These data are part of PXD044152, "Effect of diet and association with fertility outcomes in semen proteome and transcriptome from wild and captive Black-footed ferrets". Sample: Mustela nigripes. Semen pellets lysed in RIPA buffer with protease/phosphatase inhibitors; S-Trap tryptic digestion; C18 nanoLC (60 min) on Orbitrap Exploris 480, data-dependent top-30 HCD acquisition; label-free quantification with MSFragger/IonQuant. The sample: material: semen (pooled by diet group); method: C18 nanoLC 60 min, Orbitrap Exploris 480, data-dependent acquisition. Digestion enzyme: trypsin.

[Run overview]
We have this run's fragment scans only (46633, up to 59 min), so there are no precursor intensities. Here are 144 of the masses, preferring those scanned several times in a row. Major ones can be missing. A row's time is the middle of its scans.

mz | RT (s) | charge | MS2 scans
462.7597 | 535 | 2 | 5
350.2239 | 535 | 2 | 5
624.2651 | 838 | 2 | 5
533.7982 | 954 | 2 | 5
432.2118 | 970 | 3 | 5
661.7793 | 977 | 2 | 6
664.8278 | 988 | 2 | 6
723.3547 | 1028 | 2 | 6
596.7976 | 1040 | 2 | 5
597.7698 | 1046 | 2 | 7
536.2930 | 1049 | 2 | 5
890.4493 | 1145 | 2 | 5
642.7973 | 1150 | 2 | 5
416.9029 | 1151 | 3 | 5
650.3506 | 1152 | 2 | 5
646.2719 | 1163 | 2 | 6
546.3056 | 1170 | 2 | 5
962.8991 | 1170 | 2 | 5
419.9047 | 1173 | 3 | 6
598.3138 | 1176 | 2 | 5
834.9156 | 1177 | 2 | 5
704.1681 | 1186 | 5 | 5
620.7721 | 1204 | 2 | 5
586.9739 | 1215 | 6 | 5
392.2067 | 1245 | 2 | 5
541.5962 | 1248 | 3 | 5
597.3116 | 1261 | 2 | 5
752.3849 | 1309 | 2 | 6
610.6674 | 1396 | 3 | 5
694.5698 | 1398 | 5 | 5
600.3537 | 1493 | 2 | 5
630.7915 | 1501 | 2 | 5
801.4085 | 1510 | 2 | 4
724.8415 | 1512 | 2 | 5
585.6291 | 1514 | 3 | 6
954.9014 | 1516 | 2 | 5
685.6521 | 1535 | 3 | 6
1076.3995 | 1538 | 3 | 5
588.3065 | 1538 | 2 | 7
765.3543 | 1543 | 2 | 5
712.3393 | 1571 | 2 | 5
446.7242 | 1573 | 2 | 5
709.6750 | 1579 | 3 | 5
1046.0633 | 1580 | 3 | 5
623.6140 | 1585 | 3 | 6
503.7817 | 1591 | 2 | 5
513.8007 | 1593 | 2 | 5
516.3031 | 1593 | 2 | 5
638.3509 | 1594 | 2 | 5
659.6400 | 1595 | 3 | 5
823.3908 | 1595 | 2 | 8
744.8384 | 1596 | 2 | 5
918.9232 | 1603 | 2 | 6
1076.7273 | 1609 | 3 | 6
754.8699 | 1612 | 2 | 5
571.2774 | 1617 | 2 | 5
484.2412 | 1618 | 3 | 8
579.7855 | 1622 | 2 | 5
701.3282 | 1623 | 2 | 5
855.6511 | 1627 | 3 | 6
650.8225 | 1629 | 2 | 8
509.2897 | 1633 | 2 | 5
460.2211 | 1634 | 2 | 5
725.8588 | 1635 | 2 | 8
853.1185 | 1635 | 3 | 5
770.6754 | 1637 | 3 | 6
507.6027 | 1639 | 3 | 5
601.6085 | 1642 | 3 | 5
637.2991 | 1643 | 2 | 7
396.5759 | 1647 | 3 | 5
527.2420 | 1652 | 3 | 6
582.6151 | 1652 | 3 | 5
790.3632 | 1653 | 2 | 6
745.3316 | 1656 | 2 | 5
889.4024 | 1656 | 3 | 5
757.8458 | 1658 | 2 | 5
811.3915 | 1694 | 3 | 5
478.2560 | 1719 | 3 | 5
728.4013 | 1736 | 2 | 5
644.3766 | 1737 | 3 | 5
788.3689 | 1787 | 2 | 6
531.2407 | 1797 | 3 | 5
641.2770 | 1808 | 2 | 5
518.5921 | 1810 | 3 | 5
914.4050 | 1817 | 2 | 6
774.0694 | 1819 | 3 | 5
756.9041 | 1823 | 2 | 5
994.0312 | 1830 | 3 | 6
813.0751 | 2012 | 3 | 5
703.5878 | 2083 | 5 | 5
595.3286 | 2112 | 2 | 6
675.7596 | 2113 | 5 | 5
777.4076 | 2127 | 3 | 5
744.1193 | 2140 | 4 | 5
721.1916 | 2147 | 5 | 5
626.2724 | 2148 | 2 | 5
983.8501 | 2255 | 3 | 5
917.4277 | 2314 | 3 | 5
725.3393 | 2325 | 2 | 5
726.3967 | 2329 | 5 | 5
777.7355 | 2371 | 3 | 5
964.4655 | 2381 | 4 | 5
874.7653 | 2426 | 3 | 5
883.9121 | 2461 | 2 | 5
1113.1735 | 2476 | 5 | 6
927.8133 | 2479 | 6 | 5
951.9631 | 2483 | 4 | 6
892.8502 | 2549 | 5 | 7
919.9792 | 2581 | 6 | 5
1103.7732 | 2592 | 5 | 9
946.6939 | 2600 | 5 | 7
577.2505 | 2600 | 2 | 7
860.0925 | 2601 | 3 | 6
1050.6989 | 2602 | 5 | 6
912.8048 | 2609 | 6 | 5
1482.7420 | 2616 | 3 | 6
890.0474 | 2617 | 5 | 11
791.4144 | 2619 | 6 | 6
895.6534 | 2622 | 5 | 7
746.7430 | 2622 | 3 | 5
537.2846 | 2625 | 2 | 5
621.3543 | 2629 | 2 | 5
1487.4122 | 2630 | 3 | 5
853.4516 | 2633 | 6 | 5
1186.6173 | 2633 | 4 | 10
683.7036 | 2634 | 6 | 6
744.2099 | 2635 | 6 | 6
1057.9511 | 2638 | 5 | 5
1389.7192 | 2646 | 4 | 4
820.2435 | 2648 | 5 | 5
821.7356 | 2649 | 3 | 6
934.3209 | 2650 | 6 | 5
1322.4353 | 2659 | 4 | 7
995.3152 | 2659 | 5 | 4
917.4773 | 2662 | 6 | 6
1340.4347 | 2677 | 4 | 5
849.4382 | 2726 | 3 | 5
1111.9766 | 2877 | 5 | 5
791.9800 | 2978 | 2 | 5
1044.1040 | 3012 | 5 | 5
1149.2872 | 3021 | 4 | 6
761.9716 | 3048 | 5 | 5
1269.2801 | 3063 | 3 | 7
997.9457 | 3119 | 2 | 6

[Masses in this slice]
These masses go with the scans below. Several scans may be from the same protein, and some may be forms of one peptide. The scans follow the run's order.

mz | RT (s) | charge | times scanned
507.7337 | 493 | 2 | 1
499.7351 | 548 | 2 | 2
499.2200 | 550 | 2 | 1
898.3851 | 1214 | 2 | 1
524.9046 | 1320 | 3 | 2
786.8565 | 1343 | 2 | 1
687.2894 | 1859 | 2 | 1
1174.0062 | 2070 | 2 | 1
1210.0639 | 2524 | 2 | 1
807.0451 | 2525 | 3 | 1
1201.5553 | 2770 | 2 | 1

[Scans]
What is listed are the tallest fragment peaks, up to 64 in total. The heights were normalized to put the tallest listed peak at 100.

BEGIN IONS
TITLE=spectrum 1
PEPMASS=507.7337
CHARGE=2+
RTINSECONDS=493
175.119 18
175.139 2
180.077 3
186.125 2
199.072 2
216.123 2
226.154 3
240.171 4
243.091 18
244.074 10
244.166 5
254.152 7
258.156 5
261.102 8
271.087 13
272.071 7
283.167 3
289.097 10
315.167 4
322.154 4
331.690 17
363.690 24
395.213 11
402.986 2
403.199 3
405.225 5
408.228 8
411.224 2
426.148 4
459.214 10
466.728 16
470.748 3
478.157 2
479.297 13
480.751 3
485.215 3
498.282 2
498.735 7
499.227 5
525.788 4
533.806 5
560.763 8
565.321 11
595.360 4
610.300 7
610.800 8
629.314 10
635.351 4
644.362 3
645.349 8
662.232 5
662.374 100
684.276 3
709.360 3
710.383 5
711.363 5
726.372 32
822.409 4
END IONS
What each peak is: y1+ +R at 175.119 | y2+ +M(ox) at 322.154 | y3+ +H at 459.214 | y5+ +GI at 629.314 | y5++ at 315.167 | y6+ +P at 726.372 | y6++ at 363.690 | b2+ +QC(cam) at 289.097 | y2-CH4SO+ at 258.156 | y3-CH4SO+ at 395.213 | y5-CH4SO+ at 565.321 | y5-CH4SO++ at 283.167 | y6-CH4SO+ at 662.374 | y6-CH4SO++ at 331.690 | y7-CH4SO+ at 822.409 | b2-H2O+ at 271.087 | b2-NH3+ at 272.071 | b4-NH3+ at 426.148 | a2+ at 261.102 | int. PGIH at 405.225
Best candidate: QC(cam)PGIHM(ox)R
ID confidence: near certain
Competing matches: none close

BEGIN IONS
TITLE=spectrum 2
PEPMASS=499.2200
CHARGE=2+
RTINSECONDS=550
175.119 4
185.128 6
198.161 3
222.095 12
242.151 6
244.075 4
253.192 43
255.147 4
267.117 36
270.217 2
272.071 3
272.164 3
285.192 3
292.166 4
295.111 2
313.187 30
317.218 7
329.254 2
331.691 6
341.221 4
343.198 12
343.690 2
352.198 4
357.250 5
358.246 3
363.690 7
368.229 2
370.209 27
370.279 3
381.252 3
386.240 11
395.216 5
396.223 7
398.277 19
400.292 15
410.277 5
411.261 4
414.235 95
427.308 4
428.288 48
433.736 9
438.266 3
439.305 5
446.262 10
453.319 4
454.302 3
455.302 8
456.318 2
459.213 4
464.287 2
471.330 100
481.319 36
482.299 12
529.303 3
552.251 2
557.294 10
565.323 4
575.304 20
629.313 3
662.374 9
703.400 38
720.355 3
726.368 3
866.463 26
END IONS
Relative to scan 1, the neutral mass is about 17.03 Da lighter. The peaks in common include scan 1's y1+, y3+, y5+, y6+ and y6++. Moved by the same mass: scan 1's b2+ to 272.071.
What each peak is: y1+ +R at 175.119 | y3+ +HM(ox) at 459.213 | y5+ +GI at 629.313 | y6+ +P at 726.368 | y6++ at 363.690 | b2+ +(pyro)-QC(cam) at 272.071 | y3-CH4SO+ at 395.216 | y5-CH4SO+ at 565.323 | y6-CH4SO+ at 662.374 | y6-CH4SO++ at 331.691 | a2+ at 244.075
Best candidate: (pyro)-QC(cam)PGIHM(ox)R
ID confidence: very likely
Competing matches: none close

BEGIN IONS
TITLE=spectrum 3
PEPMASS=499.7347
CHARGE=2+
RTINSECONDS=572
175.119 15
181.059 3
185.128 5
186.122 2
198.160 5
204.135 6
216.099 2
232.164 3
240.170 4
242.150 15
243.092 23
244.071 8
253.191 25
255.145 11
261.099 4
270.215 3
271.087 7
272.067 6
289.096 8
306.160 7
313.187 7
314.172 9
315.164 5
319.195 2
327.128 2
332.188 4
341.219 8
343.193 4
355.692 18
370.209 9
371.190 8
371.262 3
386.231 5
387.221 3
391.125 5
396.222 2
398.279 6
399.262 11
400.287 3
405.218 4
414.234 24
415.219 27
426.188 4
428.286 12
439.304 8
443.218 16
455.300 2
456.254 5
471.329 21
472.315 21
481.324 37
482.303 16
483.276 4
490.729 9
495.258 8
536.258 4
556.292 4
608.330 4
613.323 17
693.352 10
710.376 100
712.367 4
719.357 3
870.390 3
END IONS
Compared with scan 1, this peptide measures about 16.00 Da lighter. Recurring here: that scan's b2+ and y1+. Moved by the same mass, divided by the ion's charge: that scan's y2+ to 306.160, y3+ to 443.218, y5+ to 613.323, y6+ to 710.376, y6++ to 355.692.
What each peak is: y1+ +R at 175.119 | y2+ +M at 306.160 | y3+ +H at 443.218 | y5+ +GI at 613.323 | y6+ +P at 710.376 | y6++ at 355.692 | b2+ +QC(cam) at 289.096 | y3-NH3+ at 426.188 | y6-NH3+ at 693.352 | b2-H2O+ at 271.087 | b2-NH3+ at 272.067 | a2+ at 261.099 | precursor-H2O++ at 490.729
Best candidate: QC(cam)PGIHMR
ID confidence: near certain
Competing matches: none close

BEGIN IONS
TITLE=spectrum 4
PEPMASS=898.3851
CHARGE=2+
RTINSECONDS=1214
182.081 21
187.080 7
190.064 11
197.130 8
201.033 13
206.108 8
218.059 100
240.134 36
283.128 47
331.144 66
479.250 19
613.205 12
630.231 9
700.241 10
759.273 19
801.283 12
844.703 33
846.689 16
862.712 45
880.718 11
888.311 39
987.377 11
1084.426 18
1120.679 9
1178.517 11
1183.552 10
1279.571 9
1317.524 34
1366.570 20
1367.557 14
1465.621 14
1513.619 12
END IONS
What each peak is: y1+ +Y at 182.081 | y2+ +T at 283.128 | y4+ +PV at 479.250 | y12+ at 1366.570 | y13+ +V at 1465.621 | b2+ +GC(cam) at 218.059 | b3+ +I at 331.144 | b12+ at 1317.524 | b14+ +PV at 1513.619 | a2+ at 190.064 | int. PV at 197.130
Best candidate: GC(cam)IVSTSC(cam)GHEEPVTY
ID confidence: very likely
Competing matches: none close

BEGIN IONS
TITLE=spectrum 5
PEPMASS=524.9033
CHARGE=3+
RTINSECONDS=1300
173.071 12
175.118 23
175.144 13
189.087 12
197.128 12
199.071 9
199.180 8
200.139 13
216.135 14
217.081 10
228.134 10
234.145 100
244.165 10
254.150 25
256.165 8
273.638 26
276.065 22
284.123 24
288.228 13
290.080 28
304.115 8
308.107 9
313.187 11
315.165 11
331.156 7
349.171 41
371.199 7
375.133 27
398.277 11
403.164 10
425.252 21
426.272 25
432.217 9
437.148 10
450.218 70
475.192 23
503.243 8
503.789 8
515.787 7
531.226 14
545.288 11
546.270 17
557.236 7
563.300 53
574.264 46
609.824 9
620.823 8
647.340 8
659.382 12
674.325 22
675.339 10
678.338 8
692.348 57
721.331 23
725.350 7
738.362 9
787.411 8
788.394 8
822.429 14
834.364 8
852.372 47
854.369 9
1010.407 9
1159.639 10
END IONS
What each peak is: y2+ +SK at 234.145 | y3+ +D at 349.171 | y4+ +T at 450.218 | y5+ +L at 563.300 | y6+ +E at 692.348 | y7+ +C(cam) at 852.372 | b2+ +AK at 200.139 | b3+ +D at 315.165 | b4+ +C(cam) at 475.192 | b5+ +V at 574.264 | b6+ +F at 721.331 | b8+ +C(cam)E at 1010.407 | y2-H2O+ at 216.135 | y3-H2O+ at 331.156 | y5-H2O+ at 545.288 | y5-NH3+ at 546.270 | y5-NH3++ at 273.638 | y6-H2O+ at 674.325 | y7-H2O+ at 834.364 | b5-NH3+ at 557.236 | int. TD-CO at 189.087 | int. TD-H2O at 199.071 | int. TD at 217.081 | int. DC(cam) at 276.065 | int. C(cam)E at 290.080 | int. TDS at 304.115 | int. FC(cam) at 308.107 | int. DC(cam)V at 375.133 | int. C(cam)EL at 403.164 | int. FC(cam)E at 437.148
Best candidate: AKDC(cam)VFC(cam)ELTDSK
ID confidence: near certain
Competing matches: none close

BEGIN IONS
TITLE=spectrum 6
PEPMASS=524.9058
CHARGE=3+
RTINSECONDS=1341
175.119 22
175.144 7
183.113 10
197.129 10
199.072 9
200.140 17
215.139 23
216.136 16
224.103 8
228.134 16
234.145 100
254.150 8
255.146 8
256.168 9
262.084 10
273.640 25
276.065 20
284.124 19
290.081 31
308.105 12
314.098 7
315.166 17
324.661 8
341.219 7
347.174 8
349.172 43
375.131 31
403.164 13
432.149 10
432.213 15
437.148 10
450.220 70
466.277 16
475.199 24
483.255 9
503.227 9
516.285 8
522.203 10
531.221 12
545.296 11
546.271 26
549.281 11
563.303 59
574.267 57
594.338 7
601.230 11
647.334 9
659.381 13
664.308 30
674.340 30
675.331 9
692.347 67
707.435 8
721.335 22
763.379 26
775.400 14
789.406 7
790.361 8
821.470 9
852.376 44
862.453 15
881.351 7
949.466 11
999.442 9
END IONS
The same precursor as scan 5. Shared peaks include that scan's b5+, b6+, y2+, y3+, y4+, y5+, y6+ and y7+.
What each peak is: y2+ +SK at 234.145 | y3+ +D at 349.172 | y4+ +T at 450.220 | y5+ +L at 563.303 | y6+ +E at 692.347 | y7+ +C(cam) at 852.376 | y8+ +F at 999.442 | b2+ +AK at 200.140 | b3+ +D at 315.166 | b4+ +C(cam) at 475.199 | b5+ +V at 574.267 | b6+ +F at 721.335 | y2-H2O+ at 216.136 | y4-H2O+ at 432.213 | y5-H2O+ at 545.296 | y5-NH3+ at 546.271 | y5-NH3++ at 273.640 | y6-H2O+ at 674.340 | b2-NH3+ at 183.113 | int. LT-H2O at 197.129 | int. LT at 215.139 | int. C(cam)E-CO at 262.084 | int. DC(cam) at 276.065 | int. C(cam)E at 290.081 | int. FC(cam) at 308.105 | int. DC(cam)V at 375.131 | int. C(cam)EL at 403.164 | int. FC(cam)E at 437.148 | int. KDC(cam)V at 503.227 | int. DC(cam)VF at 522.203
Best candidate: AKDC(cam)VFC(cam)ELTDSK
ID confidence: near certain
Competing matches: none close

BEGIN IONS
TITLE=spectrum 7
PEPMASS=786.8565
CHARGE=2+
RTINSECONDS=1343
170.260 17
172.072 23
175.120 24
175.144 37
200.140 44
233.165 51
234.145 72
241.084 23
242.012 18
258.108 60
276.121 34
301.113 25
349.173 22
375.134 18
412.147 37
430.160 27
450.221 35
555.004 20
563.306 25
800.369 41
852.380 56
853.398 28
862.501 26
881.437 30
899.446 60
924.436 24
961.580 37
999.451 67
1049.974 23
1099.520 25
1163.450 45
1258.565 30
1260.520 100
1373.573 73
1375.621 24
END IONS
Same neutral mass as scan 6, at another charge and at about the same time. Recurring here: scan 6's b2+, y2+, y3+, y4+, y5+, y7+ and y8+.
What each peak is: y2+ +SK at 234.145 | y3+ +D at 349.173 | y4+ +T at 450.221 | y5+ +L at 563.306 | y7+ +C(cam)E at 852.380 | y8+ +F at 999.451 | y11+ +DC(cam)V at 1373.573 | b2+ +AK at 200.140 | int. DC(cam)V at 375.134
Best candidate: AKDC(cam)VFC(cam)ELTDSK
ID confidence: near certain
Competing matches: none close

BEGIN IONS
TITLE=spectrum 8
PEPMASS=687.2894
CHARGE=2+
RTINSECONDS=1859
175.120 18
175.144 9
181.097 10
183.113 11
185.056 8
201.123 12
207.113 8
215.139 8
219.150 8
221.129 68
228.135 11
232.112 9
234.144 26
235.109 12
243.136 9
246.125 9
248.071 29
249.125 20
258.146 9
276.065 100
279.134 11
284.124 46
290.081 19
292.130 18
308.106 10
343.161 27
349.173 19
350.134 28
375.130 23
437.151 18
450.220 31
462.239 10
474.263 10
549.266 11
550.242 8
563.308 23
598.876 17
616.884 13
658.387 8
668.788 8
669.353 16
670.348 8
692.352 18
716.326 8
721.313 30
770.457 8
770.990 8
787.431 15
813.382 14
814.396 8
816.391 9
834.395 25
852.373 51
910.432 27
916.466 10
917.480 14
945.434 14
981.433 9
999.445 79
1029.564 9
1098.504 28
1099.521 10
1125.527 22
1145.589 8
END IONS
Relative to scan 5, this peptide measures about 199.12 Da lighter. Shared peaks include that scan's y2+, y3+, y4+, y5+, y6+ and y7+. Moved by the same mass: that scan's b4+ to 276.065 (b2+ here).
What each peak is: y2+ +SK at 234.144 | y3+ +D at 349.173 | y4+ +T at 450.220 | y5+ +L at 563.308 | y6+ +E at 692.352 | y7+ +C(cam) at 852.373 | y8+ +F at 999.445 | y9+ +V at 1098.504 | b2+ +DC(cam) at 276.065 | b3+ +V at 375.130 | y8-H2O+ at 981.433 | a2+ at 248.071 | int. FC(cam)E at 437.151
Best candidate: DC(cam)VFC(cam)ELTDSK
ID confidence: near certain
Competing matches: none close
Looks chimeric with: LNDLEEALQQAK (2+, m/z 686.36): b2+ at 228.135 | b3+ at 343.161 | y6+ at 658.387 | y7+ at 787.431 | y9+ at 1029.564

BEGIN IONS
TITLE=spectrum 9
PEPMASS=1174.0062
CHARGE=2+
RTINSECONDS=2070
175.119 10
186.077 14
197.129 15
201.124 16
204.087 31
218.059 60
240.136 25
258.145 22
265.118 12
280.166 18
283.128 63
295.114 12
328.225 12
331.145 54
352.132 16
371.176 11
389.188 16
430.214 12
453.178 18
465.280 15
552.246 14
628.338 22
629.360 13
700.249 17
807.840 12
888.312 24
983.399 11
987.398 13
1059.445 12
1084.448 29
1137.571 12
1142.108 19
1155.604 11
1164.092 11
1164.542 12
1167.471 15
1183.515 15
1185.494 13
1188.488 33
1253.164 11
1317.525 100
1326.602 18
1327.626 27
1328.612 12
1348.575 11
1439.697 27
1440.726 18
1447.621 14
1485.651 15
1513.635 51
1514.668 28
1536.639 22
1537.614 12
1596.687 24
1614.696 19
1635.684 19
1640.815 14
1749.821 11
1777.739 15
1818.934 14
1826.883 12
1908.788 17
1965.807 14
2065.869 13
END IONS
Compared with scan 4, this peptide measures about 551.24 Da heavier. Recurring here: that scan's b2+, b3+, b12+, b14+ and y2+.
What each peak is: y2+ +TY at 283.128 | b2+ +GC(cam) at 218.059 | b3+ +I at 331.145 | b4+ +V at 430.214 | b10+ at 1059.445 | b11+ +E at 1188.488 | b12+ +E at 1317.525 | b14+ +PV at 1513.635 | b15+ +T at 1614.696 | b15++ at 807.840 | b16+ +Y at 1777.739 | b17+ +M at 1908.788 | b18+ +G at 1965.807 | b18++ at 983.399 | y2-H2O+ at 265.118 | y5-H2O+ at 552.246 | b15-H2O+ at 1596.687 | a14+ at 1485.651 | int. PV at 197.129 | int. VT at 201.124 | int. GVT-H2O at 240.136 | int. GVT at 258.145 | int. YMG at 352.132 | int. MGVT at 389.188 | int. TYMG at 453.178
Best candidate: GC(cam)IVSTSC(cam)GHEEPVTYMGVTY
ID confidence: near certain
Competing matches: none close

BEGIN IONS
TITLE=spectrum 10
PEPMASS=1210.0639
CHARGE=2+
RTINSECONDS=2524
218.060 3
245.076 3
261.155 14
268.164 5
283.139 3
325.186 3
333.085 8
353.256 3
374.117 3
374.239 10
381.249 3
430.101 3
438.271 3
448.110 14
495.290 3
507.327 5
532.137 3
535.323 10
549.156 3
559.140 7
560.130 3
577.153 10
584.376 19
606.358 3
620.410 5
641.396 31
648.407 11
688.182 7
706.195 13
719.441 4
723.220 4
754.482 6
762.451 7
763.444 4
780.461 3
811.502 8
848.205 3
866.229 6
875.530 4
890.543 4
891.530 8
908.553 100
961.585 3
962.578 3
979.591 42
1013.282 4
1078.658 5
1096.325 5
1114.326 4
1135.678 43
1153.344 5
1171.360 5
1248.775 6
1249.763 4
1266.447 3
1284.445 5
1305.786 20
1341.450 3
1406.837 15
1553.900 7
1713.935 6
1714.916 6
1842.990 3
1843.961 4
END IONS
What each peak is: y2+ +NK at 261.155 | y3+ +I at 374.239 | y5+ +PI at 584.376 | y6+ +G at 641.396 | y7+ +L at 754.482 | y8+ +G at 811.502 | y9+ +P at 908.553 | y10+ +A at 979.591 | y11+ +V at 1078.658 | y12+ +G at 1135.678 | y13+ +I at 1248.775 | y14+ +G at 1305.786 | y15+ +T at 1406.837 | y16+ +F at 1553.900 | y17+ +C(cam) at 1713.935 | y18+ +E at 1842.990 | b2+ +C(cam)G at 218.060 | b3+ +D at 333.085 | b4+ +D at 448.110 | b5+ +E at 577.153 | b6+ +E at 706.195 | b7+ +C(cam) at 866.229 | b10+ +FTG at 1171.360 | b11+ +I at 1284.445 | y9-NH3+ at 891.530 | b4-H2O+ at 430.101 | b5-H2O+ at 559.140 | b6-H2O+ at 688.182 | b9-H2O+ at 1096.325 | b10-H2O+ at 1153.344 | b11-H2O+ at 1266.447 | a5+ at 549.156 | int. DE at 245.076 | int. VAP at 268.164 | int. GVAP at 325.186 | int. DEE at 374.117 | int. LGPI at 381.249 | int. PIIN at 438.271 | int. PGLGPI at 535.323
Best candidate: C(cam)GDDEEC(cam)FTGIGVAPGLGPIINK
ID confidence: near certain
Competing matches: none close

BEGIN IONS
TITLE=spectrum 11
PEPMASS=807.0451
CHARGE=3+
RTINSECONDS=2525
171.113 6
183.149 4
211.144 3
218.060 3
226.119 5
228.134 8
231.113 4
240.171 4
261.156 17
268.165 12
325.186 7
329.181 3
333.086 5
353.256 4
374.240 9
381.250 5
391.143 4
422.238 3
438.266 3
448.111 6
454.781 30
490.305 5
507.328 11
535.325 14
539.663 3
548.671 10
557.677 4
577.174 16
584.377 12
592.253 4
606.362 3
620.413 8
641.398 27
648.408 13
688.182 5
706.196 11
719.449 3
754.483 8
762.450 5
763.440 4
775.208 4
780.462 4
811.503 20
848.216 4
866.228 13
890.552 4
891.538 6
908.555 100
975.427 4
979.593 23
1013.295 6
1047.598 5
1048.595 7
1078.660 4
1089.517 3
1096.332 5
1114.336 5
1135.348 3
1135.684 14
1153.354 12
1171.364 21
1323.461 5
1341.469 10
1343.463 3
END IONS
Same neutral mass as scan 10, at another charge and at about the same time. Shared peaks include scan 10's y5+, y6+, y7+, y8+, y9+, y10+, y11+ and y12+.
What each peak is: y2+ +NK at 261.156 | y3+ +I at 374.240 | y5+ +PI at 584.377 | y6+ +G at 641.398 | y7+ +L at 754.483 | y8+ +G at 811.503 | y9+ +P at 908.555 | y9++ at 454.781 | y10+ +A at 979.593 | y10++ at 490.305 | y11+ +V at 1078.660 | y12+ +G at 1135.684 | b2+ +C(cam)G at 218.060 | b3+ +D at 333.086 | b4+ +D at 448.111 | b6+ +EE at 706.196 | b7+ +C(cam) at 866.228 | b8+ +F at 1013.295 | b9+ +T at 1114.336 | b10+ +G at 1171.364 | b12+ +IG at 1341.469 | b6-H2O+ at 688.182 | b7-H2O+ at 848.216 | b9-H2O+ at 1096.332 | b10-H2O+ at 1153.354 | b12-H2O+ at 1323.461 | int. GI at 171.113 | int. PI-CO at 183.149 | int. PI at 211.144 | int. APG at 226.119 | int. IN at 228.134 | int. VAP at 268.165 | int. GVAP at 325.186 | int. TGIG at 329.181 | int. LGPI at 381.250 | int. PGLGP at 422.238 | int. PGLGPI at 535.325
Best candidate: C(cam)GDDEEC(cam)FTGIGVAPGLGPIINK
ID confidence: near certain
Competing matches: none close

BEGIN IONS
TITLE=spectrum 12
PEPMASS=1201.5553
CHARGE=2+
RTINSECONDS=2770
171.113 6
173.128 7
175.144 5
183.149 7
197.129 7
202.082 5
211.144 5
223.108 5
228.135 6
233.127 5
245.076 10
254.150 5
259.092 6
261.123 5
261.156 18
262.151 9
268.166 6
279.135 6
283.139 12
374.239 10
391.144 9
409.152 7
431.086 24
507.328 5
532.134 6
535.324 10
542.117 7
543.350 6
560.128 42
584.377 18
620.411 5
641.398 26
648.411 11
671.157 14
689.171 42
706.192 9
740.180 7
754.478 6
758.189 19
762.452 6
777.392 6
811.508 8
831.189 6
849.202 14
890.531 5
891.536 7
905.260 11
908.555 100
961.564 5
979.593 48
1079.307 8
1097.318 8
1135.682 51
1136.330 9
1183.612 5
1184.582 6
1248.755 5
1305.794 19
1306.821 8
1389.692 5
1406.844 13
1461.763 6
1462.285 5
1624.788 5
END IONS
Against scan 10, this peptide measures about 17.02 Da lighter. The peaks in common include that scan's y6+, y7+, y8+, y9+, y10+, y12+, y14+ and y15+. Shifted by that mass: scan 10's b4+ to 431.086, b5+ to 560.128, b6+ to 689.171, b7+ to 849.202.
What each peak is: y2+ +NK at 261.156 | y3+ +I at 374.239 | y5+ +PI at 584.377 | y6+ +G at 641.398 | y7+ +L at 754.478 | y8+ +G at 811.508 | y9+ +P at 908.555 | y10+ +A at 979.593 | y12+ +GV at 1135.682 | y14+ +GI at 1305.794 | y15+ +T at 1406.844 | b4+ at 431.086 | b5+ +E at 560.128 | b6+ +E at 689.171 | b7+ +C(cam) at 849.202 | b9+ +FT at 1097.318 | y9-NH3+ at 891.536 | b5-H2O+ at 542.117 | b6-H2O+ at 671.157 | b7-H2O+ at 831.189 | b9-H2O+ at 1079.307 | b10-H2O+ at 1136.330 | a5+ at 532.134 | int. GI at 171.113 | int. PI-CO at 183.149 | int. PI at 211.144 | int. IN at 228.135 | int. DE at 245.076 | int. EE at 259.092 | int. VAP at 268.166 | int. C(cam)FT-H2O at 391.144 | int. C(cam)FT at 409.152 | int. PGLGPI at 535.324
Best candidate: C(pyrocam)GDDEEC(cam)FTGIGVAPGLGPIINK
ID confidence: likely
Competing matches: none close

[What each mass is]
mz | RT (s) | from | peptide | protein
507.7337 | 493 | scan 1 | QC(cam)PGIHM(ox)R | SPACA4
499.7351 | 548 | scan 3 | QC(cam)PGIHMR | SPACA4
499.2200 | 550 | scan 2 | (pyro)-QC(cam)PGIHM(ox)R | SPACA4
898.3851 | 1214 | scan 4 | GC(cam)IVSTSC(cam)GHEEPVTY | SPACA4
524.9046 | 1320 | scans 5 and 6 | AKDC(cam)VFC(cam)ELTDSK | SPACA4
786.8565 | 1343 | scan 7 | AKDC(cam)VFC(cam)ELTDSK | SPACA4
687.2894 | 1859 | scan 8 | DC(cam)VFC(cam)ELTDSK | SPACA4
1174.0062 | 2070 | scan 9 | GC(cam)IVSTSC(cam)GHEEPVTYMGVTY | SPACA4
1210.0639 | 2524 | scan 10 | C(cam)GDDEEC(cam)FTGIGVAPGLGPIINK | SPACA4
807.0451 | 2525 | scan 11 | C(cam)GDDEEC(cam)FTGIGVAPGLGPIINK | SPACA4
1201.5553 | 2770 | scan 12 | C(pyrocam)GDDEEC(cam)FTGIGVAPGLGPIINK (uncertain) | SPACA4, if the peptide is right

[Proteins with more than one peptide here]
- Scans 1, 2, 3, 4, 5, 6, 7, 8, 9, 10 and 11: 6 peptides of Sperm acrosome associated 4 (SPACA4, M3Z6M6, Mustela putorius). These scans cover residues 20-84 of its 126 residues. Scan 12 may belong here too.